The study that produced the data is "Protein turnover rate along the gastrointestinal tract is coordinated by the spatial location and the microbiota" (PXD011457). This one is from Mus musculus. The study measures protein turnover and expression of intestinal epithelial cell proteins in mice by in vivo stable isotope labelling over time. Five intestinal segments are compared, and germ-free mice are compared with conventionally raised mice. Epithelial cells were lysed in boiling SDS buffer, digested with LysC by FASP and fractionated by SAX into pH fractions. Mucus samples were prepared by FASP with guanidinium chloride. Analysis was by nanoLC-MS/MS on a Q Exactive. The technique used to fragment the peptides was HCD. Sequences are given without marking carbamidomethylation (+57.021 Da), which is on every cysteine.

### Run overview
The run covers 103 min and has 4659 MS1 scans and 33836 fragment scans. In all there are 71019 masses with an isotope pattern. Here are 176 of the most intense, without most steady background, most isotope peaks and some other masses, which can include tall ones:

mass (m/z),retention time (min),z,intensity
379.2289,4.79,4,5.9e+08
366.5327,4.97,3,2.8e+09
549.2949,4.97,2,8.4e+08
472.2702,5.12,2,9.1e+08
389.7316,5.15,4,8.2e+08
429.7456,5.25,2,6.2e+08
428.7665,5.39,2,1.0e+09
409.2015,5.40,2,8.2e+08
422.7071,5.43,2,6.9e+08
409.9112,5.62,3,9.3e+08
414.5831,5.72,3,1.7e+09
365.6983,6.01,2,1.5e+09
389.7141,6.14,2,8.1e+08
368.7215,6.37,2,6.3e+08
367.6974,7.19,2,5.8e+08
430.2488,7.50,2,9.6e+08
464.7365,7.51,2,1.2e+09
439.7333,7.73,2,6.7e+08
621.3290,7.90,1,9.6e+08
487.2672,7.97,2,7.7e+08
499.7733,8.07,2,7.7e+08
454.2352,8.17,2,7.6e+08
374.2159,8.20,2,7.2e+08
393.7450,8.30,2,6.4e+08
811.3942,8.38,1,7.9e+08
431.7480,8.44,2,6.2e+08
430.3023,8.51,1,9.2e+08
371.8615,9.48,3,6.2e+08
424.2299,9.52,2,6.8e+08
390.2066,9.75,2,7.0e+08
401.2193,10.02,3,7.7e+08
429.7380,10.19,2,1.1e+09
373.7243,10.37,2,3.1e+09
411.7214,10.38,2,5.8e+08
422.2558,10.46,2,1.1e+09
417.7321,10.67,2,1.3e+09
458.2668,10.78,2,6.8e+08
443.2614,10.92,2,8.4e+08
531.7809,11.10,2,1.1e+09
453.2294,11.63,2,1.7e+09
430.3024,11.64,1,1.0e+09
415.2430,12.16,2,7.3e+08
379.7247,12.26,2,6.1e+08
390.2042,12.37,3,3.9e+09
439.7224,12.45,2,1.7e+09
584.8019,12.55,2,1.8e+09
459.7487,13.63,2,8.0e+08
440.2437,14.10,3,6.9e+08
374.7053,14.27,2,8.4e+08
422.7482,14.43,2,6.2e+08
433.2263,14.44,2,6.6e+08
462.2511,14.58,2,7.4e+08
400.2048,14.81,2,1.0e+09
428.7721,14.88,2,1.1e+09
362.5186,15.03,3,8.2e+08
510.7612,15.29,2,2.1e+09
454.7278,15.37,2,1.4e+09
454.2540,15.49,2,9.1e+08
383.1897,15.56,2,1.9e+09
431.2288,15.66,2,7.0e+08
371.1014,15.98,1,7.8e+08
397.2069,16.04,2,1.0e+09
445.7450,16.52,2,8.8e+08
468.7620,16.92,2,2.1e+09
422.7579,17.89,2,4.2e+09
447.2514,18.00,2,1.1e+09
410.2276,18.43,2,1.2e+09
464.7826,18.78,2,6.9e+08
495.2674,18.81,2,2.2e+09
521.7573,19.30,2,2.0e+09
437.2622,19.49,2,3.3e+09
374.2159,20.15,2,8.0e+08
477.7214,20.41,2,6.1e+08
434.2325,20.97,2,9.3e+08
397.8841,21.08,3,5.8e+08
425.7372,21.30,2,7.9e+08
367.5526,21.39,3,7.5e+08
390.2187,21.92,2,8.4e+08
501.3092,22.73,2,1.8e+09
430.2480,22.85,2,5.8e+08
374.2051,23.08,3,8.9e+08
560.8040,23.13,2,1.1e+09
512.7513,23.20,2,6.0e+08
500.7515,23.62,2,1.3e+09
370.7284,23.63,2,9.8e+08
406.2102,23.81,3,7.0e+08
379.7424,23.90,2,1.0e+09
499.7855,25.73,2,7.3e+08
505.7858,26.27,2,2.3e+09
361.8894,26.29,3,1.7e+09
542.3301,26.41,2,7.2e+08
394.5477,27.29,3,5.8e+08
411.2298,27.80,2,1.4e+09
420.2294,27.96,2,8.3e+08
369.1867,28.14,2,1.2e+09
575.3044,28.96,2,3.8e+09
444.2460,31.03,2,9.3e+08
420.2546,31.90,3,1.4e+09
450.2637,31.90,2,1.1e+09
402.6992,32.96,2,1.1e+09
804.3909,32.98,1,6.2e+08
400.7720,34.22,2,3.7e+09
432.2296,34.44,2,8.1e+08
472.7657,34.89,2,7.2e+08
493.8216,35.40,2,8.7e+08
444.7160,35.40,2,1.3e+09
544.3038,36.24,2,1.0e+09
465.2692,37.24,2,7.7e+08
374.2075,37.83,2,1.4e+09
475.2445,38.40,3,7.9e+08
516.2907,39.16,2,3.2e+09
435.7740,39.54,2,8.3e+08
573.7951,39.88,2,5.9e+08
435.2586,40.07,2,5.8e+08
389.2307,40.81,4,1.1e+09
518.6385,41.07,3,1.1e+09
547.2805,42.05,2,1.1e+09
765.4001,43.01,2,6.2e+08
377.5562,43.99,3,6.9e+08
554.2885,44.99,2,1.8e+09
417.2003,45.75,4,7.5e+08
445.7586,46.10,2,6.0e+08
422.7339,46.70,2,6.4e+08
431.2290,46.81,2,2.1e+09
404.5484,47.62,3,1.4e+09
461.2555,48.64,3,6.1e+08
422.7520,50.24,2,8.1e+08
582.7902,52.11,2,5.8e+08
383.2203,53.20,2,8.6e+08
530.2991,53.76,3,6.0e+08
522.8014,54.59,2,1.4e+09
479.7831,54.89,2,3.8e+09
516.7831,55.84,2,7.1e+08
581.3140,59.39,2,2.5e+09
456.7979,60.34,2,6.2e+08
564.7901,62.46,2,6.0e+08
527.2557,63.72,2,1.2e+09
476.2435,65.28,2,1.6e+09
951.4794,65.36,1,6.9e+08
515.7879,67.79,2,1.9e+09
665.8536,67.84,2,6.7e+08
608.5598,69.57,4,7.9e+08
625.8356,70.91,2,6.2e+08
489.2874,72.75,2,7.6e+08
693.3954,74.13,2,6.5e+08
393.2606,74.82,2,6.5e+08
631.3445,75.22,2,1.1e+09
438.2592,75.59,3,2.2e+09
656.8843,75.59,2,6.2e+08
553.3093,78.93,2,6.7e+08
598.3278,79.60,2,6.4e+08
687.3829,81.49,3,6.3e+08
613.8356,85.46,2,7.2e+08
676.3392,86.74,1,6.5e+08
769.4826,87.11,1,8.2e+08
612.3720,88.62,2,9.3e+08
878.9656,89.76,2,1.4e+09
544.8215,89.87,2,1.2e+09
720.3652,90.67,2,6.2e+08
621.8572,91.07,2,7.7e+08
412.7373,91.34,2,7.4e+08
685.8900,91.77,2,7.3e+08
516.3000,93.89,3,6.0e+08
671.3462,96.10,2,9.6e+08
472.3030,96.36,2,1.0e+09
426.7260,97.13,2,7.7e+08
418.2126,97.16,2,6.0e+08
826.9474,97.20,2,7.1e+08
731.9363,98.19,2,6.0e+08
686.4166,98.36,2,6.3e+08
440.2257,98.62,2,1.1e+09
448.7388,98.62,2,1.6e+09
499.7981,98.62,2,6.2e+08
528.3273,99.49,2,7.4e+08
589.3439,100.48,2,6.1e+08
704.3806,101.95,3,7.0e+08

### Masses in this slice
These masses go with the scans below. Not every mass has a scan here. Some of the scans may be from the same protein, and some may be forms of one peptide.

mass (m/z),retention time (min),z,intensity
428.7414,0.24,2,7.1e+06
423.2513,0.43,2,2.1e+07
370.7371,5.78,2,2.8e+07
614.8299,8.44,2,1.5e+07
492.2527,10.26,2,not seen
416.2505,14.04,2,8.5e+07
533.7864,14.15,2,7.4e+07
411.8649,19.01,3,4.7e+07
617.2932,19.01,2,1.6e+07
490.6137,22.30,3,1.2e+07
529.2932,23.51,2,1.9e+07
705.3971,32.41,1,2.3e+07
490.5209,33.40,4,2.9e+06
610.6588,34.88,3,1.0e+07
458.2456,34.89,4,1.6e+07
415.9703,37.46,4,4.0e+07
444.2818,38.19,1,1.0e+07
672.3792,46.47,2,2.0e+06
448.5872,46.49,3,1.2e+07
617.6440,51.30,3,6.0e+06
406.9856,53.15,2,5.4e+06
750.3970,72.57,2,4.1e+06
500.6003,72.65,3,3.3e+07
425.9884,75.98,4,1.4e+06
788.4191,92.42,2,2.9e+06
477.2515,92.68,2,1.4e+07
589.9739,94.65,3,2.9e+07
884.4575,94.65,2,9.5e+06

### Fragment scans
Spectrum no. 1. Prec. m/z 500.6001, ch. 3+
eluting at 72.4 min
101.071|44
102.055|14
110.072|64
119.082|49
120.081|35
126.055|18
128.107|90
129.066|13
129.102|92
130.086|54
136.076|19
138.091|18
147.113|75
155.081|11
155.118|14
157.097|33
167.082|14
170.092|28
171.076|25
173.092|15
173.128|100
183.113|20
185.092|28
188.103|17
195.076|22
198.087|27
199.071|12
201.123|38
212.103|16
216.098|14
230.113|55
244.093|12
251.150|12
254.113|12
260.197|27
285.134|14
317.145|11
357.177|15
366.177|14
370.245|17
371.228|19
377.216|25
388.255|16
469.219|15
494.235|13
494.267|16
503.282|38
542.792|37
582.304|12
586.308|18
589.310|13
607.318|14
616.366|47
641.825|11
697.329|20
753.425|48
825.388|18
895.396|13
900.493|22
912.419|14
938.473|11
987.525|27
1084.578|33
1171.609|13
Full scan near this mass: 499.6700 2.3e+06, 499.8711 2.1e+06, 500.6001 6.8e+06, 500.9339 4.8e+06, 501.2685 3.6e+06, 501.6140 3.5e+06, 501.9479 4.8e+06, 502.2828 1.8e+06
Rank 1: VTQSPSFHLDQLK
Estimated confidence: 0.99
From: Myosin XVB (Myo15b, I7HPW8)
Annotated peaks: 147.113 = y1; 260.197 = y2; 388.255 = y3; 503.282 = y4; 616.366 = y5; 753.425 = y6; 377.216 = y6++; 900.493 = y7; 987.525 = y8; 494.267 = y8++; 1084.578 = y9; 542.792 = y9++; 1171.609 = y10; 586.308 = y10++; 201.123 = b2; 129.102 = y1-H2O; 130.086 = y1-NH3; 370.245 = y3-H2O; 371.228 = y3-NH3; 641.825 = y11-NH3++; 183.113 = b2-H2O; 173.128 = a2; 157.097 = SP-CO internal; 167.082 = SP-H2O internal; 185.092 = SP internal; 188.103 = QS-CO internal; 198.087 = QS-H2O internal; 212.103 = TQ-H2O internal; 216.098 = QS internal; 230.113 = TQ internal; 244.093 = DQ internal; 251.150 = HL internal; 285.134 = FH internal; 317.145 = TQS internal; 357.177 = LDQ internal; 366.177 = HLD internal; 469.219 = PSFH internal; 494.235 = HLDQ internal; 582.304 = PSFHL internal; 697.329 = PSFHLD internal; 101.071 = Imm-Q; 110.072 = Imm-H; 120.081 = Imm-F

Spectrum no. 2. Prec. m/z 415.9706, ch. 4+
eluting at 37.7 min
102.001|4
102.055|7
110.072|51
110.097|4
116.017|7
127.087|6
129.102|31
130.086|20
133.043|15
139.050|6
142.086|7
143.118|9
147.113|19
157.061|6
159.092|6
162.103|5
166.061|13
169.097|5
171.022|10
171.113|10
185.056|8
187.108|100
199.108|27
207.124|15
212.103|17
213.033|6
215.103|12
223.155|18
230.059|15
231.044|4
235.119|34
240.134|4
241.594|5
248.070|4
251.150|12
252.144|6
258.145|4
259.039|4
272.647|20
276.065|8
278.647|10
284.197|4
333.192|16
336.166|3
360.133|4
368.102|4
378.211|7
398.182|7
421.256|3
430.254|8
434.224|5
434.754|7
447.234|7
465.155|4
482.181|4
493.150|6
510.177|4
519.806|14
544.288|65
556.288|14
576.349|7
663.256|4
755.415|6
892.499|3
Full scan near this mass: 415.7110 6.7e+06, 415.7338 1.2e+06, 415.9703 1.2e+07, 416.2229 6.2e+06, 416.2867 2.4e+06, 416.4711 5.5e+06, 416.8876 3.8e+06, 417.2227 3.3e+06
Rank 1: CDPHIGLLHR[Dimethyl]GTEK
Estimated confidence: 0.85
From: NADH dehydrogenase [ubiquinone] iron-sulfur protein 2, mitochondrial (Ndufs2, Q91WD5)
Annotated peaks: 147.113 = y1; 434.224 = y4; 755.415 = y6; 378.211 = y6++; 434.754 = y7++; 519.806 = y9++; 576.349 = y10++; 430.254 = y11+++; 276.065 = b2; 510.177 = b4; 129.102 = y1-H2O; 130.086 = y1-NH3; 258.145 = y2-H2O; 133.043 = a1; 248.070 = a2; 482.181 = a4; 284.197 = IGL internal; 421.256 = HIGL internal; 102.055 = Imm-E; 110.072 = Imm-H

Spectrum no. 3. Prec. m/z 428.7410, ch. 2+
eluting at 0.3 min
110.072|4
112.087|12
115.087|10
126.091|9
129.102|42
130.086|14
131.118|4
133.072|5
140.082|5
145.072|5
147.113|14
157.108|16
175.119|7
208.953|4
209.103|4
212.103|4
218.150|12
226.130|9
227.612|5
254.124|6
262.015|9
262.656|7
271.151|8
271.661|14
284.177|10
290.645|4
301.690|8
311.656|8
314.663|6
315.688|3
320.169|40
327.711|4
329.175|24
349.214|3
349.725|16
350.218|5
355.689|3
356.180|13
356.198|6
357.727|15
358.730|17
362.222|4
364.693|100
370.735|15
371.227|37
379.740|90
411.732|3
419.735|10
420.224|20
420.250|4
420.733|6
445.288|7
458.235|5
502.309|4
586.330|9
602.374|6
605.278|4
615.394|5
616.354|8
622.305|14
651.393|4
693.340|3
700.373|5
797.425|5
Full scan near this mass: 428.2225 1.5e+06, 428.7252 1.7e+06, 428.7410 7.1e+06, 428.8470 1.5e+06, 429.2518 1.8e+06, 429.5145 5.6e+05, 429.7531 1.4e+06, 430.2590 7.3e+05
Rank 1: RNPRDAK
Estimated confidence: 0.80
From: Stress-induced-phosphoprotein 1 (Stip1, Q60864), if the peptide is right
Annotated peaks: 147.113 = y1; 218.150 = y2; 586.330 = y5; 700.373 = y6; 271.151 = b2; 262.656 = b4++; 320.169 = b5++; 355.689 = b6++; 129.102 = y1-H2O; 130.086 = y1-NH3; 254.124 = b2-NH3; 622.305 = b5-NH3; 311.656 = b5-NH3++; 693.340 = b6-NH3; 419.735 = prec-H2O++; 420.224 = prec-NH3++; 112.087 = Imm-R-NH3

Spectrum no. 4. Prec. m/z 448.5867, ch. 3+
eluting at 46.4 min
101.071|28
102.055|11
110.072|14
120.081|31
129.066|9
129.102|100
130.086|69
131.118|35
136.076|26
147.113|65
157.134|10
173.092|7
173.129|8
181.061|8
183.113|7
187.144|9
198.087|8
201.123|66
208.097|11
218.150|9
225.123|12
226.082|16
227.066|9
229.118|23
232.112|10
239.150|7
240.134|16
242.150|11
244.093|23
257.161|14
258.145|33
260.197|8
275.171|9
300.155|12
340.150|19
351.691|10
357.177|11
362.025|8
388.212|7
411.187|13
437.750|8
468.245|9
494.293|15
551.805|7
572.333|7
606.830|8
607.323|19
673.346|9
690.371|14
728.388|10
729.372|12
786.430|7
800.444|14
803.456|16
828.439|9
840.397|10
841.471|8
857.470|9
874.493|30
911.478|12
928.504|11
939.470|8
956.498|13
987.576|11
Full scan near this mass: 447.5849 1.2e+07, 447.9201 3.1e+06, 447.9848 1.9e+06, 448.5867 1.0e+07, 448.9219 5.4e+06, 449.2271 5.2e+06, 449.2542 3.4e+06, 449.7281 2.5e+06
Rank 1: IQDLAIRCVQK
Estimated confidence: 0.99
From: Unconventional myosin-XVIIIa (Myo18a, Q9JMH9)
Annotated peaks: 147.113 = y1; 275.171 = y2; 690.371 = y5; 803.456 = y6; 874.493 = y7; 437.750 = y7++; 987.576 = y8; 494.293 = y8++; 551.805 = y9++; 242.150 = b2; 357.177 = b3; 129.102 = y1-H2O; 130.086 = y1-NH3; 257.161 = y2-H2O; 258.145 = y2-NH3; 673.346 = y5-NH3; 786.430 = y6-NH3; 857.470 = y7-NH3; 606.830 = y10-H2O++; 607.323 = y10-NH3++; 225.123 = b2-NH3; 340.150 = b3-NH3; 300.155 = DLA internal; 101.071 = Imm-Q

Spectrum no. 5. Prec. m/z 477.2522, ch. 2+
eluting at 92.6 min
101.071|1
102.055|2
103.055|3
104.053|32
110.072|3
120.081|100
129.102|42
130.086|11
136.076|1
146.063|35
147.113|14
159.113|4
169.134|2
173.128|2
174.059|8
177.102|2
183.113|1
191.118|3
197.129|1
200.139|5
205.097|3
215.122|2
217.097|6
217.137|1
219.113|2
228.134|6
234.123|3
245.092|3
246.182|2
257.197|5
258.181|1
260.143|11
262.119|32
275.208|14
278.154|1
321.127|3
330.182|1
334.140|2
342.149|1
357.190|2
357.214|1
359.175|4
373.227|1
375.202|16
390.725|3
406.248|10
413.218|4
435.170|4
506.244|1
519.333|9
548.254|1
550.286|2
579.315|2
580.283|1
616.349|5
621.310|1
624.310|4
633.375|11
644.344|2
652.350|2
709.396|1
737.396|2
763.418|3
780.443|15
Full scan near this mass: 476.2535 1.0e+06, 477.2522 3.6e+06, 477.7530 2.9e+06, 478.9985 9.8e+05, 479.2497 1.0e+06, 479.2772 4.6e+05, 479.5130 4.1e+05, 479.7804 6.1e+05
Rank 1: [Acetyl]-MFNLMKK
Estimated confidence: 0.99
From: Unconventional myosin-XVIIIa (Myo18a, Q9JMH9)
Annotated peaks: 147.113 = y1; 275.208 = y2; 406.248 = y3; 519.333 = y4; 633.375 = y5; 780.443 = y6; 390.725 = y6++; 174.059 = b1; 321.127 = b2; 435.170 = b3; 548.254 = b4; 129.102 = y1-H2O; 130.086 = y1-NH3; 257.197 = y2-H2O; 258.181 = y2-NH3; 616.349 = y5-NH3; 763.418 = y6-NH3; 146.063 = a1; 200.139 = NL-CO internal; 228.134 = NL internal; 234.123 = FN-CO internal; 260.143 = MK internal; 262.119 = FN internal; 359.175 = NLM internal; 373.227 = LMK internal; 375.202 = FNL internal; 506.244 = FNLM internal; 104.053 = Imm-M; 120.081 = Imm-F

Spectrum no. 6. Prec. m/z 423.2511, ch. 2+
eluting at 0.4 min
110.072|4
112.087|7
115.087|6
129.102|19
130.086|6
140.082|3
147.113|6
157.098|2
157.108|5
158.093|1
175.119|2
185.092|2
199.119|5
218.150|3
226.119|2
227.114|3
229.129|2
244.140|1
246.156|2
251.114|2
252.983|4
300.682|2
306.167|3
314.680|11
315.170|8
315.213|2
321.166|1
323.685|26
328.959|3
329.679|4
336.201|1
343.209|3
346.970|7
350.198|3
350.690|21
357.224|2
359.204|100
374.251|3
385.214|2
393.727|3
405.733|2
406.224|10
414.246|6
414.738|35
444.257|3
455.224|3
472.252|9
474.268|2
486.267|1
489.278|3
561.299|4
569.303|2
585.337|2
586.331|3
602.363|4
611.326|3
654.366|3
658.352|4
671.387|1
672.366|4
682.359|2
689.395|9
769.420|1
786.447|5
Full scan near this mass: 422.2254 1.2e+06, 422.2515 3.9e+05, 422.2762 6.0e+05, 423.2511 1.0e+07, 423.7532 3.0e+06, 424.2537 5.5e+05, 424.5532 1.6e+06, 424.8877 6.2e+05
Rank 1: RSVERAK
Estimated confidence: 0.99
From: Aldehyde dehydrogenase 1A1 (Aldh1a1, P24549) (or a close relative)
Annotated peaks: 147.113 = y1; 218.150 = y2; 374.251 = y3; 602.363 = y5; 689.395 = y6; 244.140 = b2; 343.209 = b3; 472.252 = b4; 314.680 = b5++; 350.198 = b6++; 129.102 = y1-H2O; 130.086 = y1-NH3; 357.224 = y3-NH3; 486.267 = y4-NH3; 585.337 = y5-NH3; 671.387 = y6-H2O; 672.366 = y6-NH3; 227.114 = b2-NH3; 455.224 = b4-NH3; 611.326 = b5-NH3; 306.167 = b5-NH3++; 682.359 = b6-NH3; 315.213 = a3; 444.257 = a4; 414.246 = prec-H2O++; 414.738 = prec-NH3++; 112.087 = Imm-R-NH3

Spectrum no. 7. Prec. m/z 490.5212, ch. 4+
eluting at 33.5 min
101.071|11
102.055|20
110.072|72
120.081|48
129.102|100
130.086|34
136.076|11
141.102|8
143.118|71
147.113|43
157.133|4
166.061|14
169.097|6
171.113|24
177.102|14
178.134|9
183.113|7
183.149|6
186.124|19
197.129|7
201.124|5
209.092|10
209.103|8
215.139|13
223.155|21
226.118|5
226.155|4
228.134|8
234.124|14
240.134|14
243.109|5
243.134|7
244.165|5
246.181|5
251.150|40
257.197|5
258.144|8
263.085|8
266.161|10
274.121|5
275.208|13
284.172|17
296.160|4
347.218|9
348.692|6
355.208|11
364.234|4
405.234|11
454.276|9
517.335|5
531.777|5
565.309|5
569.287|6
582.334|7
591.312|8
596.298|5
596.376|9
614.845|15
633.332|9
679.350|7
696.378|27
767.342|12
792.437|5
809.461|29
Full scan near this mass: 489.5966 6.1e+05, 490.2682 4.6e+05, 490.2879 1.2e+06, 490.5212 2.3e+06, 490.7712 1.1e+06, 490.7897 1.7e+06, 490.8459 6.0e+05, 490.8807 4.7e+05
Rank 1: LHLEGQQVRNHELEKK at M+1
Estimated confidence: 0.90
From: Unconventional myosin-XVIIIa (Myo18a, Q9JMH9)
Annotated peaks: 147.113 = y1; 275.208 = y2; 517.335 = y4; 251.150 = b2; 364.234 = b3; 129.102 = y1-H2O; 130.086 = y1-NH3; 257.197 = y2-H2O; 696.378 = y11-NH3++; 223.155 = a2; 101.071 = Imm-Q; 102.055 = Imm-E; 110.072 = Imm-H

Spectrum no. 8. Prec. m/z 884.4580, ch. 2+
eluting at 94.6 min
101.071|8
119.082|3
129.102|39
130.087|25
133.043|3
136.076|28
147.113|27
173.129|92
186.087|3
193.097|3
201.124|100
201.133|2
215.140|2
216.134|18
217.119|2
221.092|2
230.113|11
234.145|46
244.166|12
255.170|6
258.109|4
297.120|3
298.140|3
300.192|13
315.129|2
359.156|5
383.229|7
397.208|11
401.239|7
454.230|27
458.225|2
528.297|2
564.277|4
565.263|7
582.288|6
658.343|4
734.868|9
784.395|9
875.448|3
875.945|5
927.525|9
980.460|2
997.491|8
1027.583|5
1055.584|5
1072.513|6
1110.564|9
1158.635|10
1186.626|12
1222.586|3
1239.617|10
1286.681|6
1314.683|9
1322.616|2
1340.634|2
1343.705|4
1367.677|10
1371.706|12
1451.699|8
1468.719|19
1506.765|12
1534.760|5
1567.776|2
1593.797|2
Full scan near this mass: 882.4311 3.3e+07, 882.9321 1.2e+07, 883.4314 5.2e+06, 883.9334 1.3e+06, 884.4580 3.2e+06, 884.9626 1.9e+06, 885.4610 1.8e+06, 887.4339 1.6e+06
Rank 1: SLVTQELRQMQGYSK
Estimated confidence: 0.99
From: Myosin XVB (Myo15b, I7HPW8)
Annotated peaks: 147.113 = y1; 234.145 = y2; 397.208 = y3; 454.230 = y4; 582.288 = y5; 997.491 = y8; 1110.564 = y9; 1239.617 = y10; 1367.677 = y11; 1468.719 = y12; 734.868 = y12++; 784.395 = y13++; 201.124 = b2; 300.192 = b3; 401.239 = b4; 658.343 = b6; 927.525 = b8; 1055.584 = b9; 528.297 = b9++; 1186.626 = b10; 1314.683 = b11; 1371.706 = b12; 1534.760 = b13; 129.102 = y1-H2O; 130.087 = y1-NH3; 216.134 = y2-H2O; 217.119 = y2-NH3; 564.277 = y5-H2O; 565.263 = y5-NH3; 980.460 = y8-NH3; 1222.586 = y10-NH3; 1451.699 = y12-NH3; 383.229 = b4-H2O; 173.129 = a2; 1027.583 = a9; 1158.635 = a10; 1286.681 = a11; 1343.705 = a12; 1506.765 = a13; 875.448 = prec-H2O++; 875.945 = prec-NH3++; 186.087 = QG internal; 193.097 = GY-CO internal; 221.092 = GY internal; 230.113 = TQ internal; 258.109 = QE internal; 359.156 = TQE internal; 458.225 = VTQE internal; 101.071 = Imm-Q; 136.076 = Imm-Y

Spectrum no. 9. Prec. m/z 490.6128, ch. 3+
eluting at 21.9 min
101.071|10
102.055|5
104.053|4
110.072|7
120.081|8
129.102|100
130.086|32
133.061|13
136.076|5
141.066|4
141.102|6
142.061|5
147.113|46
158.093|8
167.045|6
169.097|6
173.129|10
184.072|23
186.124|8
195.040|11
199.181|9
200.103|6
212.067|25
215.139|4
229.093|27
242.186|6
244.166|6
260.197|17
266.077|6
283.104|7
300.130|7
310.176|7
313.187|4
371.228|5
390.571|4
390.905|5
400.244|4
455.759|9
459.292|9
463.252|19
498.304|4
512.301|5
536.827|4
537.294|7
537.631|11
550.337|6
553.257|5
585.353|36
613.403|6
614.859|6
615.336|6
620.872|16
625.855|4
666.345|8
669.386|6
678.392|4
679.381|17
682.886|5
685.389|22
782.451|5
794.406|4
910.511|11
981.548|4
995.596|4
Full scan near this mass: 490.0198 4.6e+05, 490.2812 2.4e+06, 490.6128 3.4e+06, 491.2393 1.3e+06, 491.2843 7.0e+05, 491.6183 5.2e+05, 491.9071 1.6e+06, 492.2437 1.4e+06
Rank 1: NNAPSKREIAQLK at M+1
Estimated confidence: 0.99
From: Unconventional myosin-XVIIIa (Myo18a, Q9JMH9)
Annotated peaks: 147.113 = y1; 260.197 = y2; 459.292 = y4; 536.827 = y9++; 585.353 = y10++; 390.571 = y10+++; 620.872 = y11++; 229.093 = b2; 300.130 = b3; 129.102 = y1-H2O; 130.086 = y1-NH3; 242.186 = y2-H2O; 371.228 = y3-NH3; 669.386 = y12-NH3++; 212.067 = b2-NH3; 283.104 = b3-NH3; 313.187 = PSK internal; 101.071 = Imm-Q; 102.055 = Imm-E; 390.905 = y10+++ isotope

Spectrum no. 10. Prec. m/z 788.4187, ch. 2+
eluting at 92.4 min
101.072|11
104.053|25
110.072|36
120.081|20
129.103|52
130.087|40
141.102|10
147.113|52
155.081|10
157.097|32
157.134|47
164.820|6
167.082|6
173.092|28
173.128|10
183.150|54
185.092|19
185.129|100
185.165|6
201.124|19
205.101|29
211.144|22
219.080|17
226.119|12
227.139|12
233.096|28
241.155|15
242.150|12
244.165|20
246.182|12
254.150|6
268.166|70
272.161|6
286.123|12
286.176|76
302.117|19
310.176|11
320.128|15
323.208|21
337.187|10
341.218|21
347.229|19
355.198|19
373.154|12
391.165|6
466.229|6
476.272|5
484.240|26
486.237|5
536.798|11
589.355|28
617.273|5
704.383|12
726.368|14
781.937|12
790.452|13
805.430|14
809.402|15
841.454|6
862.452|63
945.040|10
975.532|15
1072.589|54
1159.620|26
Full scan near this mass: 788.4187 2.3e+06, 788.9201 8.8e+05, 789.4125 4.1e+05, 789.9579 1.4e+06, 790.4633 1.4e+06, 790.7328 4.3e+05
Rank 1: LATMSPIGTDLETVK
Estimated confidence: 0.99
From: Dystonin (Dst, Q91ZU6)
Annotated peaks: 147.113 = y1; 246.182 = y2; 347.229 = y3; 476.272 = y4; 589.355 = y5; 704.383 = y6; 805.430 = y7; 862.452 = y8; 975.532 = y9; 1072.589 = y10; 536.798 = y10++; 1159.620 = y11; 185.129 = b2; 286.176 = b3; 129.103 = y1-H2O; 130.087 = y1-NH3; 268.166 = b3-H2O; 486.237 = b5-H2O; 157.134 = a2; 155.081 = AT-H2O internal; 157.097 = SP-CO internal; 167.082 = SP-H2O internal; 173.092 = AT internal; 173.128 = TV-CO internal; 183.150 = PI-CO internal; 185.092 = SP internal; 201.124 = TV internal; 205.101 = TM-CO internal; 211.144 = PI internal; 219.080 = MS internal; 233.096 = TM internal; 254.150 = IGT-H2O internal; 272.161 = IGT internal; 302.117 = TMS-H2O internal; 320.128 = TMS internal; 355.198 = SPIG internal; 391.165 = ATMS internal; 484.240 = PIGTD internal; 104.053 = Imm-M

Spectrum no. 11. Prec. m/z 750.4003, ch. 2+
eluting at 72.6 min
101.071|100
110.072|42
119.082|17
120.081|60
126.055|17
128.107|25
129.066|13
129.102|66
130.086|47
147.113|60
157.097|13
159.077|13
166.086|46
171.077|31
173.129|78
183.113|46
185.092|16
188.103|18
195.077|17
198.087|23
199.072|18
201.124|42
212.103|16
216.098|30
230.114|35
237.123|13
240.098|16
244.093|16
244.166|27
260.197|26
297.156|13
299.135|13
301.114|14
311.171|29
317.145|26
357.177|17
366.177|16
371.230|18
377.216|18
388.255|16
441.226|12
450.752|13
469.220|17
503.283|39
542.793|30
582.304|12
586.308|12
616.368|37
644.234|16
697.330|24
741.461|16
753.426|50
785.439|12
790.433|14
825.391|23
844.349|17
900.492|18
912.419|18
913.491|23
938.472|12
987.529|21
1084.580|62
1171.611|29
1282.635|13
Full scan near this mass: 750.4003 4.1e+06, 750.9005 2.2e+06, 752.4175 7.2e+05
The same neutral mass as scan 1, in a different charge state and at about the same time. Shared peaks include scan 1's y6, y6++, y7, y8, y9, y9++, y10 and y10++.
Rank 1: VTQSPSFHLDQLK
Estimated confidence: 0.99
From: Myosin XVB (Myo15b, I7HPW8)
Annotated peaks: 147.113 = y1; 260.197 = y2; 388.255 = y3; 503.283 = y4; 616.368 = y5; 753.426 = y6; 377.216 = y6++; 900.492 = y7; 450.752 = y7++; 987.529 = y8; 1084.580 = y9; 542.793 = y9++; 1171.611 = y10; 586.308 = y10++; 201.124 = b2; 129.102 = y1-H2O; 130.086 = y1-NH3; 371.230 = y3-NH3; 1282.635 = y11-NH3; 183.113 = b2-H2O; 311.171 = b3-H2O; 173.129 = a2; 157.097 = SP-CO internal; 185.092 = SP internal; 188.103 = QS-CO internal; 198.087 = QS-H2O internal; 212.103 = TQ-H2O internal; 216.098 = QS internal; 230.114 = TQ internal; 244.093 = DQ internal; 299.135 = TQS-H2O internal; 317.145 = TQS internal; 357.177 = LDQ internal; 366.177 = HLD internal; 469.220 = PSFH internal; 582.304 = PSFHL internal; 697.330 = PSFHLD internal; 101.071 = Imm-Q; 110.072 = Imm-H; 120.081 = Imm-F

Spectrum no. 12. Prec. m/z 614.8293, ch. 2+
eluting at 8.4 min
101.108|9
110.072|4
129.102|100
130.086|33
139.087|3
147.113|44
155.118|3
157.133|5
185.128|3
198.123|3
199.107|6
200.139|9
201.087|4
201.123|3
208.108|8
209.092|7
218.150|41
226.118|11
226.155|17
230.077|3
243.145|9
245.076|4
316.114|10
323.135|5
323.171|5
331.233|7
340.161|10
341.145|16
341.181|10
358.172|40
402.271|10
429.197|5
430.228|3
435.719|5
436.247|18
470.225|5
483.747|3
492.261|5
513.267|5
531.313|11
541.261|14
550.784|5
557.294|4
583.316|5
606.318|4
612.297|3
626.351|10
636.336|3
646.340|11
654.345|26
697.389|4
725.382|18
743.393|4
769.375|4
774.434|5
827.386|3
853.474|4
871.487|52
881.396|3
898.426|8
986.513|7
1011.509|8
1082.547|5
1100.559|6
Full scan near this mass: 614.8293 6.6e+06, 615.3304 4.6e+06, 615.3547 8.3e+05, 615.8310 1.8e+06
Rank 1: KNDPKDEALAK
Estimated confidence: 0.99
From: Myosin XVB (Myo15b, I7HPW8)
Annotated peaks: 147.113 = y1; 218.150 = y2; 331.233 = y3; 402.271 = y4; 531.313 = y5; 646.340 = y6; 774.434 = y7; 871.487 = y8; 436.247 = y8++; 986.513 = y9; 1100.559 = y10; 550.784 = y10++; 243.145 = b2; 358.172 = b3; 583.316 = b5; 827.386 = b7; 898.426 = b8; 1011.509 = b9; 1082.547 = b10; 129.102 = y1-H2O; 130.086 = y1-NH3; 200.139 = y2-H2O; 201.123 = y2-NH3; 853.474 = y8-H2O; 226.118 = b2-NH3; 340.161 = b3-H2O; 341.145 = b3-NH3; 881.396 = b8-NH3; 101.108 = a1; 606.318 = prec-NH3++; 157.133 = AL-CO internal; 185.128 = AL internal; 201.087 = EA internal; 226.155 = PK internal; 230.077 = ND internal; 245.076 = DE internal; 316.114 = DEA internal; 341.181 = DPK internal; 429.197 = DEAL internal; 470.225 = PKDE internal; 541.261 = PKDEA internal; 654.345 = PKDEAL internal

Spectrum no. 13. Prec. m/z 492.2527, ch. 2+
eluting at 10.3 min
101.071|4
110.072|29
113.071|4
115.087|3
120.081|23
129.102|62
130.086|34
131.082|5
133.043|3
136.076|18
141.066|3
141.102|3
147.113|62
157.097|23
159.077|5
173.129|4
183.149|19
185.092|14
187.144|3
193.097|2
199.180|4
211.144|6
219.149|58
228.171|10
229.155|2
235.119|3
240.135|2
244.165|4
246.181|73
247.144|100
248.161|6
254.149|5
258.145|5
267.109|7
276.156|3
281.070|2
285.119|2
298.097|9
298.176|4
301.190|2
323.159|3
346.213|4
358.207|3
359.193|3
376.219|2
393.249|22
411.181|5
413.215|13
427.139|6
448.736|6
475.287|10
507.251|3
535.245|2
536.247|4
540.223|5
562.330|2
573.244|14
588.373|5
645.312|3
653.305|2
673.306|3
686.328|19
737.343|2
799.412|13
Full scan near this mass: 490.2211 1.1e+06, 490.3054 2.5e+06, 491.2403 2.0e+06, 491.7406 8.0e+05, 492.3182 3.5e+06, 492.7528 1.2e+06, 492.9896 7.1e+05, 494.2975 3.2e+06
Rank 1: SPIICHEK
Estimated confidence: 0.99
From: Nuclear receptor subfamily 3, group C, member 2 (Nr3c2, D3Z473)
Annotated peaks: 147.113 = y1; 276.156 = y2; 413.215 = y3; 573.244 = y4; 686.328 = y5; 799.412 = y6; 448.736 = y7++; 185.092 = b2; 298.176 = b3; 129.102 = y1-H2O; 130.086 = y1-NH3; 258.145 = y2-H2O; 393.249 = b4-H2O; 157.097 = a2; 411.181 = ICH internal; 427.139 = CHE internal; 540.223 = ICHE internal; 110.072 = Imm-H; 133.043 = Imm-C(cam)

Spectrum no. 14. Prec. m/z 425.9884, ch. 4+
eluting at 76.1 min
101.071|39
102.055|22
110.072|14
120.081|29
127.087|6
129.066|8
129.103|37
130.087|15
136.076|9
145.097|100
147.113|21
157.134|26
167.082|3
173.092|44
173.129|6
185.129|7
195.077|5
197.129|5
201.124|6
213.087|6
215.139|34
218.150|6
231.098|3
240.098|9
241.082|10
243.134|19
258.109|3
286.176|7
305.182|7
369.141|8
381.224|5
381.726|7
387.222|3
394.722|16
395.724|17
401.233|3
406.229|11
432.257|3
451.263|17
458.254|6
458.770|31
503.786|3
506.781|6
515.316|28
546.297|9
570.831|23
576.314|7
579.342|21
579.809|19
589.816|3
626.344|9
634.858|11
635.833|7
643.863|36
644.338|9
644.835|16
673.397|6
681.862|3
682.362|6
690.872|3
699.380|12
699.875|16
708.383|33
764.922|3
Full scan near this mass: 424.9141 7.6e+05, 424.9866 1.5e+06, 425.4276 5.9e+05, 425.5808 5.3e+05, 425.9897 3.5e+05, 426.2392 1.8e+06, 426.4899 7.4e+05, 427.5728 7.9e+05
Rank 1: TALEEQLSRLQREK
Estimated confidence: 0.99
From: Unconventional myosin-XVIIIa (Myo18a, Q9JMH9)
Annotated peaks: 147.113 = y1; 432.257 = y3; 673.397 = y5; 458.770 = y7++; 515.316 = y8++; 579.342 = y9++; 643.863 = y10++; 708.383 = y11++; 764.922 = y12++; 173.092 = b2; 286.176 = b3; 129.103 = y1-H2O; 130.087 = y1-NH3; 570.831 = y9-NH3++; 634.858 = y10-H2O++; 699.380 = y11-H2O++; 699.875 = y11-NH3++; 626.344 = b11-H2O++; 145.097 = a2; 157.134 = AL-CO internal; 173.129 = LS-CO internal; 185.129 = AL internal; 201.124 = LS internal; 215.139 = LE-CO internal; 240.098 = EQ-H2O internal; 243.134 = LE internal; 258.109 = EQ internal; 101.071 = Imm-Q; 102.055 = Imm-E

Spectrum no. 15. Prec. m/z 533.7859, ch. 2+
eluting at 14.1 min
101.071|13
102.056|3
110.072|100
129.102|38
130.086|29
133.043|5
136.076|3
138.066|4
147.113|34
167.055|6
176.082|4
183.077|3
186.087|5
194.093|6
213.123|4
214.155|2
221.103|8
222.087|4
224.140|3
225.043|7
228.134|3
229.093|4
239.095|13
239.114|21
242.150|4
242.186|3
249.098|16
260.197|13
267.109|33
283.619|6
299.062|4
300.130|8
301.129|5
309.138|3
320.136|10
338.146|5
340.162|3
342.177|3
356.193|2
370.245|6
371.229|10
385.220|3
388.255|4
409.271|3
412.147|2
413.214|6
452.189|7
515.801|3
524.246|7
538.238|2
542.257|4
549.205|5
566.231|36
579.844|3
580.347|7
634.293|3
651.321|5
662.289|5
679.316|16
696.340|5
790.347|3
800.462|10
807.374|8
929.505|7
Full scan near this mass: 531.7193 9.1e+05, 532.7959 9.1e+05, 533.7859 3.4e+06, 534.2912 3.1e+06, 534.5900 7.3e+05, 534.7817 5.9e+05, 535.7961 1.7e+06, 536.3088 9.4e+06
Rank 1: HEANNLQLK
Estimated confidence: 0.99
From: Stress-induced-phosphoprotein 1 (Stip1, Q60864)
Annotated peaks: 147.113 = y1; 260.197 = y2; 388.255 = y3; 800.462 = y7; 929.505 = y8; 267.109 = b2; 338.146 = b3; 452.189 = b4; 566.231 = b5; 283.619 = b5++; 679.316 = b6; 340.162 = b6++; 807.374 = b7; 129.102 = y1-H2O; 130.086 = y1-NH3; 242.186 = y2-H2O; 370.245 = y3-H2O; 371.229 = y3-NH3; 249.098 = b2-H2O; 320.136 = b3-H2O; 549.205 = b5-NH3; 662.289 = b6-NH3; 790.347 = b7-NH3; 239.114 = a2; 538.238 = a5; 651.321 = a6; 186.087 = AN internal; 214.155 = LQ-CO internal; 228.134 = NL internal; 229.093 = NN internal; 242.150 = LQ internal; 300.130 = ANN internal; 342.177 = NNL internal; 356.193 = NLQ internal; 413.214 = ANNL internal; 101.071 = Imm-Q; 102.056 = Imm-E; 110.072 = Imm-H

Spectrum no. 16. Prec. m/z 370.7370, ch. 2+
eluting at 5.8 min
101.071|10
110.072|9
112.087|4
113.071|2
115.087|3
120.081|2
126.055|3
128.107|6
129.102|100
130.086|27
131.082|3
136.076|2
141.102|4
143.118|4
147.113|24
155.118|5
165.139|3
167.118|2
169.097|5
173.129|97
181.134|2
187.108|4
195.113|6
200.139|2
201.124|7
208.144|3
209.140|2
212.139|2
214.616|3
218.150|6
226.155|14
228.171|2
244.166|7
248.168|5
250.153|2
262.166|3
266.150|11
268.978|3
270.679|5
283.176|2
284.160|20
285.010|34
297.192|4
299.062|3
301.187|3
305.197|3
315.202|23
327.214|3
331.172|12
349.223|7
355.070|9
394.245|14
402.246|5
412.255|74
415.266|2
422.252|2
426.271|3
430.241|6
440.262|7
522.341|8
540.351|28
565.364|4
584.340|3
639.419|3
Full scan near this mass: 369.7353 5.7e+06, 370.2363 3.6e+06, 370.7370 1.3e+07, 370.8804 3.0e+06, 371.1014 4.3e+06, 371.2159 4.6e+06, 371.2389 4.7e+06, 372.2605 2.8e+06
Rank 1: TVKPPAK
Estimated confidence: 0.99
From: Myosin XVB (Myo15b, I7HPW8)
Annotated peaks: 147.113 = y1; 218.150 = y2; 315.202 = y3; 412.255 = y4; 540.351 = y5; 270.679 = y5++; 639.419 = y6; 201.124 = b2; 426.271 = b4; 262.166 = b5++; 129.102 = y1-H2O; 130.086 = y1-NH3; 200.139 = y2-H2O; 297.192 = y3-H2O; 394.245 = y4-H2O; 173.129 = a2; 141.102 = PA-CO internal; 167.118 = PP-CO internal; 169.097 = PA internal; 195.113 = PP internal; 226.155 = KP internal; 228.171 = VK internal; 266.150 = PPA internal

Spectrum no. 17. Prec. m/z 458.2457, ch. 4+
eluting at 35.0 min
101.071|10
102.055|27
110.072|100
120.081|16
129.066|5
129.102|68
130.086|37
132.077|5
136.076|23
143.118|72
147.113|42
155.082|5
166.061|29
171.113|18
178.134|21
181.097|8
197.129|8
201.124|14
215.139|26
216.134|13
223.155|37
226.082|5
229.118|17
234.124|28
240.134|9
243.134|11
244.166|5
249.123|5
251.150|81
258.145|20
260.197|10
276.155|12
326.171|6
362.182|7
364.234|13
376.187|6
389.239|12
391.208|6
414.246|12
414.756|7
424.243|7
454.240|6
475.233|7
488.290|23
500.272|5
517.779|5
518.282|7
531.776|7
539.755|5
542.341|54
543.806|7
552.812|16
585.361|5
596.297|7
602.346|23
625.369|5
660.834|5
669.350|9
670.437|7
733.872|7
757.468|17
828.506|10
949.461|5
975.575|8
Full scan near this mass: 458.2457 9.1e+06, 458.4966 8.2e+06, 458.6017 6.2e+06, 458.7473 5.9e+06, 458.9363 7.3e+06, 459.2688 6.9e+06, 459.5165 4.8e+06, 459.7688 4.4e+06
Rank 1: LHLEGQQVRNHELEK
Estimated confidence: 0.99
From: Unconventional myosin-XVIIIa (Myo18a, Q9JMH9)
Annotated peaks: 147.113 = y1; 276.155 = y2; 389.239 = y3; 518.282 = y4; 669.350 = y11++; 733.872 = y12++; 251.150 = b2; 364.234 = b3; 129.102 = y1-H2O; 130.086 = y1-NH3; 258.145 = y2-H2O; 500.272 = y4-H2O; 376.187 = y6-H2O++; 454.240 = y7-H2O++; 660.834 = y11-NH3++; 223.155 = a2; 101.071 = Imm-Q; 102.055 = Imm-E; 110.072 = Imm-H
Likely interfering peptide: GIVEFASKPAARK, 3+, precursor 458.60. Ions: 171.113 = b2; 542.341 = y5; 670.437 = y6; 757.468 = y7; 828.506 = y8; 975.575 = y9

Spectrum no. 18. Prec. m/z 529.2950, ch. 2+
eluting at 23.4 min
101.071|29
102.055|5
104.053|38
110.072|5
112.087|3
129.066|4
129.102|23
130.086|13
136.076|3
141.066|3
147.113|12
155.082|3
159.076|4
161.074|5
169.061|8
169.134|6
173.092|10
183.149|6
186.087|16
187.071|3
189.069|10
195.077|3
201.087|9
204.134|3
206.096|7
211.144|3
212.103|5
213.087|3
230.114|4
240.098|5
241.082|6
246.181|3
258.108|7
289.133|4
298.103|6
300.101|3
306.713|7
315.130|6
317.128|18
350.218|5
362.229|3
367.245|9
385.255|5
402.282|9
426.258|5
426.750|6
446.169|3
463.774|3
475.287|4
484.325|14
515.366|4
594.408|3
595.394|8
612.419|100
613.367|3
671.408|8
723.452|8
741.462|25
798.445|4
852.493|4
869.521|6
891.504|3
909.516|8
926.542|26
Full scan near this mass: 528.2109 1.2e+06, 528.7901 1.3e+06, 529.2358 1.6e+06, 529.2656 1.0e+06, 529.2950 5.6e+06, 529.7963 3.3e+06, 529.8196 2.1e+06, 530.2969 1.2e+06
Rank 1: MGQEPIRVK
Estimated confidence: 0.99
From: Myosin XVB (Myo15b, I7HPW8)
Annotated peaks: 147.113 = y1; 246.181 = y2; 402.282 = y3; 515.366 = y4; 612.419 = y5; 306.713 = y5++; 741.462 = y6; 869.521 = y7; 926.542 = y8; 463.774 = y8++; 189.069 = b2; 317.128 = b3; 446.169 = b4; 129.102 = y1-H2O; 130.086 = y1-NH3; 385.255 = y3-NH3; 595.394 = y5-NH3; 723.452 = y6-H2O; 362.229 = y6-H2O++; 852.493 = y7-NH3; 426.258 = y7-H2O++; 426.750 = y7-NH3++; 909.516 = y8-NH3; 300.101 = b3-NH3; 161.074 = a2; 289.133 = a3; 183.149 = PI-CO internal; 186.087 = GQ internal; 211.144 = PI internal; 230.114 = QE-CO internal; 240.098 = QE-H2O internal; 258.108 = QE internal; 315.130 = GQE internal; 367.245 = PIR internal; 101.071 = Imm-Q; 102.055 = Imm-E; 104.053 = Imm-M; 112.087 = Imm-R-NH3

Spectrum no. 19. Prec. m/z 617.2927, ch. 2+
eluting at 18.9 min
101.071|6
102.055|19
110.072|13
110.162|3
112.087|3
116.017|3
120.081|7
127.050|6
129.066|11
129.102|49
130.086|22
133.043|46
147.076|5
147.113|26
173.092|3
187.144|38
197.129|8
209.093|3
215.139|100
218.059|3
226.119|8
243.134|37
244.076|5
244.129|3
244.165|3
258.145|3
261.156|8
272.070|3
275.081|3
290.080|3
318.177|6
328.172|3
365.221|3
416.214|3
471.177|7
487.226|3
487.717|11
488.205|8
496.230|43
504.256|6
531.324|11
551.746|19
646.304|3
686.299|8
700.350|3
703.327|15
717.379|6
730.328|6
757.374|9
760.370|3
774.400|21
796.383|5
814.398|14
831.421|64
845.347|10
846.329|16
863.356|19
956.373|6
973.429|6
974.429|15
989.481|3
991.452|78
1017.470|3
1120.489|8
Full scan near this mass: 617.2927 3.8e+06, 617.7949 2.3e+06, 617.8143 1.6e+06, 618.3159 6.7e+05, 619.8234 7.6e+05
Rank 1: LECGGGRWGNK
Estimated confidence: 0.99
From: Aldehyde dehydrogenase 1A1 (Aldh1a1, P24549) (or a close relative)
Annotated peaks: 147.113 = y1; 261.156 = y2; 318.177 = y3; 504.256 = y4; 717.379 = y6; 774.400 = y7; 831.421 = y8; 416.214 = y8++; 991.452 = y9; 496.230 = y9++; 1120.489 = y10; 243.134 = b2; 730.328 = b7; 973.429 = b9; 129.102 = y1-H2O; 130.086 = y1-NH3; 244.129 = y2-NH3; 700.350 = y6-NH3; 757.374 = y7-NH3; 814.398 = y8-NH3; 974.429 = y9-NH3; 487.717 = y9-NH3++; 551.746 = y10-H2O++; 215.139 = a2; 218.059 = CG internal; 272.070 = EC-H2O internal; 275.081 = CGG internal; 290.080 = EC internal; 328.172 = GGGR internal; 102.055 = Imm-E; 112.087 = Imm-R-NH3; 133.043 = Imm-C(cam)

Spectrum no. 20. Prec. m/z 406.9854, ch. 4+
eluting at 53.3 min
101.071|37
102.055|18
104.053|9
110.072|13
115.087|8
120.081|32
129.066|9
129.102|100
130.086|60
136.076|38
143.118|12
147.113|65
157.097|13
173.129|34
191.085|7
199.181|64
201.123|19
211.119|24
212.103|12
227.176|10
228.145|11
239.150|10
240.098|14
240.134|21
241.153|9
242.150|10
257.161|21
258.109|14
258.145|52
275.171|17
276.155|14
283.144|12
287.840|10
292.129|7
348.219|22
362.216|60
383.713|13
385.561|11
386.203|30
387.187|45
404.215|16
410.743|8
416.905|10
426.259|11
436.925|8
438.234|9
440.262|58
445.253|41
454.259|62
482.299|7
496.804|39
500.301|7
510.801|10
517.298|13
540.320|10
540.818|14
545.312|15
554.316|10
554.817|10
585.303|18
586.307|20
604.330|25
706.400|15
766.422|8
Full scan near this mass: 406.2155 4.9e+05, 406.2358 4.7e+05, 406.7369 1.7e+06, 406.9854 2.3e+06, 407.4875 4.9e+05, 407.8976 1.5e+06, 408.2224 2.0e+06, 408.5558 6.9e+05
Rank 1: ARPRLEPSLSIQEK at M+1
Estimated confidence: 0.99
From: Myosin XVB (Myo15b, I7HPW8)
Annotated peaks: 147.113 = y1; 276.155 = y2; 404.215 = y3; 517.298 = y4; 604.330 = y5; 228.145 = b2; 241.153 = b4++; 362.216 = b6++; 410.743 = b7++; 454.259 = b8++; 510.801 = b9++; 554.316 = b10++; 129.102 = y1-H2O; 130.086 = y1-NH3; 258.145 = y2-H2O; 386.203 = y3-H2O; 387.187 = y3-NH3; 211.119 = b2-NH3; 706.400 = b6-NH3; 445.253 = b8-H2O++; 545.312 = b10-H2O++; 173.129 = SL-CO internal; 201.123 = SL internal; 240.098 = QE-H2O internal; 242.150 = IQ internal; 258.109 = QE internal; 101.071 = Imm-Q; 102.055 = Imm-E; 554.817 = b10++ isotope

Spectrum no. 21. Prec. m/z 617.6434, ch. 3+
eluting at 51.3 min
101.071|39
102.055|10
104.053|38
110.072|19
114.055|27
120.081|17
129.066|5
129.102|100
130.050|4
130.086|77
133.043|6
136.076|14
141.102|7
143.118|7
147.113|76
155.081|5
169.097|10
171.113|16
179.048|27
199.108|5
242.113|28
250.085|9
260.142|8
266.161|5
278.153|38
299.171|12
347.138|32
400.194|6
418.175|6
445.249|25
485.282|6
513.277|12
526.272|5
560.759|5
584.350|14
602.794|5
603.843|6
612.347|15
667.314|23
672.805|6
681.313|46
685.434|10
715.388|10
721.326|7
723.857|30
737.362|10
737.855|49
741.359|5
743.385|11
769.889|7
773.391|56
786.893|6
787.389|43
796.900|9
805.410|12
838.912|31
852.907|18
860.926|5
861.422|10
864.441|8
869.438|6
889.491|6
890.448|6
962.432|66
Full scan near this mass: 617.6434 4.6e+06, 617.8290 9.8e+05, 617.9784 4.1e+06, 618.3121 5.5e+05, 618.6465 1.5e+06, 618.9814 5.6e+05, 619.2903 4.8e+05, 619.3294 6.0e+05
Rank 1: [Acetyl]-AQAGRTGYDNREIVMK
Estimated confidence: 0.99
From: Apoptosis regulator Bcl-2 (Bcl2, P10417)
Annotated peaks: 147.113 = y1; 278.153 = y2; 889.491 = y7; 445.249 = y7++; 769.889 = y13++; 805.410 = y14++; 869.438 = y15++; 114.055 = b1; 242.113 = b2; 526.272 = b5; 962.432 = b9; 681.313 = b12++; 737.855 = b13++; 787.389 = b14++; 852.907 = b15++; 129.102 = y1-H2O; 130.086 = y1-NH3; 260.142 = y2-H2O; 796.900 = y14-NH3++; 860.926 = y15-NH3++; 667.314 = b7-NH3; 672.805 = b12-NH3++; 129.066 = AG internal; 400.194 = NRE internal; 513.277 = NREI internal; 101.071 = Imm-Q; 102.055 = Imm-E; 104.053 = Imm-M; 136.076 = Imm-Y; 861.422 = y15-NH3++ isotope

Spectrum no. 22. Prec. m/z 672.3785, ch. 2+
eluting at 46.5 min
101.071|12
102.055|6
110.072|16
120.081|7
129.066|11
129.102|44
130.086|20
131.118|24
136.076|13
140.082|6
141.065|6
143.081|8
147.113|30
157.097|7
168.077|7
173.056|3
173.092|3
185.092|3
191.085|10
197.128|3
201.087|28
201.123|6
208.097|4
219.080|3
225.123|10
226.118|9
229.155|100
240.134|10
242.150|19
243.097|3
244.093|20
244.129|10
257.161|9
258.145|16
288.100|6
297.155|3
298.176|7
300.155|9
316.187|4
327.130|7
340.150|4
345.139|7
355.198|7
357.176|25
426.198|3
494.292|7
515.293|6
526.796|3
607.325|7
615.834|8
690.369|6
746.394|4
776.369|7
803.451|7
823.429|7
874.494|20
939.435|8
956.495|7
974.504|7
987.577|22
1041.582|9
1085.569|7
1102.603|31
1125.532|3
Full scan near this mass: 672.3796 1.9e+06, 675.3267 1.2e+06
The same neutral mass as scan 4, in a different charge state and at about the same time. Shared peaks include that scan's b2, b3, y1, y5, y6, y7, y8 and y8++.
Rank 1: IQDLAIRCVQK
Estimated confidence: 0.99
From: Unconventional myosin-XVIIIa (Myo18a, Q9JMH9)
Annotated peaks: 147.113 = y1; 690.369 = y5; 803.451 = y6; 874.494 = y7; 987.577 = y8; 494.292 = y8++; 1102.603 = y9; 615.834 = y10++; 242.150 = b2; 357.176 = b3; 129.102 = y1-H2O; 130.086 = y1-NH3; 257.161 = y2-H2O; 258.145 = y2-NH3; 1085.569 = y9-NH3; 607.325 = y10-NH3++; 225.123 = b2-NH3; 340.150 = b3-NH3; 300.155 = DLA internal; 101.071 = Imm-Q

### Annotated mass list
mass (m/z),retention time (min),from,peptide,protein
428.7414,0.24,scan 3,RNPRDAK (uncertain),"Stip1, if the peptide is right"
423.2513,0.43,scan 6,RSVERAK,Aldh1a1 (or a close relative)
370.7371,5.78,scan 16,TVKPPAK,Myo15b
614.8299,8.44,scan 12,KNDPKDEALAK,Myo15b
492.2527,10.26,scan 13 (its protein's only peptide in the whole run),SPIICHEK,Nr3c2 (rests on one peptide)
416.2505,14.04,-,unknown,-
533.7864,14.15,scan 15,HEANNLQLK,Stip1
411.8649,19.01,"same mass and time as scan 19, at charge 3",LECGGGRWGNK,Aldh1a1 (or a close relative)
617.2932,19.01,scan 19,LECGGGRWGNK,Aldh1a1 (or a close relative)
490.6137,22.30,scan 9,NNAPSKREIAQLK at M+1,Myo18a
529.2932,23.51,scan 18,MGQEPIRVK,Myo15b
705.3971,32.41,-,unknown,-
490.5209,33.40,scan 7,LHLEGQQVRNHELEKK at M+1,Myo18a
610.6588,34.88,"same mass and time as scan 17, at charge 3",LHLEGQQVRNHELEK,Myo18a
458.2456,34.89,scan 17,LHLEGQQVRNHELEK,Myo18a
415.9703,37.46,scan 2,CDPHIGLLHR[Dimethyl]GTEK,Ndufs2
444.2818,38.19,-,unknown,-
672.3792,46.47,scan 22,IQDLAIRCVQK,Myo18a
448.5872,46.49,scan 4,IQDLAIRCVQK,Myo18a
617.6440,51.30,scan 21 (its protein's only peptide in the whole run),[Acetyl]-AQAGRTGYDNREIVMK,Bcl2 (rests on one peptide)
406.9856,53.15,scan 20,ARPRLEPSLSIQEK at M+1,Myo15b
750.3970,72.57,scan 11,VTQSPSFHLDQLK,Myo15b
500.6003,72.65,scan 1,VTQSPSFHLDQLK,Myo15b
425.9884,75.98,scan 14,TALEEQLSRLQREK,Myo18a
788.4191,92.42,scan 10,LATMSPIGTDLETVK,Dst
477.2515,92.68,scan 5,[Acetyl]-MFNLMKK,Myo18a
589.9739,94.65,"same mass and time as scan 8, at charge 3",SLVTQELRQMQGYSK,Myo15b
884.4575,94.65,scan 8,SLVTQELRQMQGYSK,Myo15b

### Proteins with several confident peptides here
- Scans 1, 8, 11, 12, 16, 18 and 20: 6 peptides of Myosin XVB (Myo15b, I7HPW8). These scans cover residues 1980-1995, 2123-2133, 2163-2176, 2364-2376 and 2896-2910 of its 3033 residues.
- Scans 4, 5, 7, 9, 14, 17 and 22: 6 peptides of Unconventional myosin-XVIIIa (Myo18a, Q9JMH9). These scans cover residues 1-7, 1209-1219, 1440-1455, 1673-1685 and 1724-1737 of its 2050 residues.
- Scans 6 and 19: 2 peptides of Aldehyde dehydrogenase 1A1 (Aldh1a1, P24549). These scans cover residues 322-328 and 368-378 of its 501 residues. Each could also come from a close relative.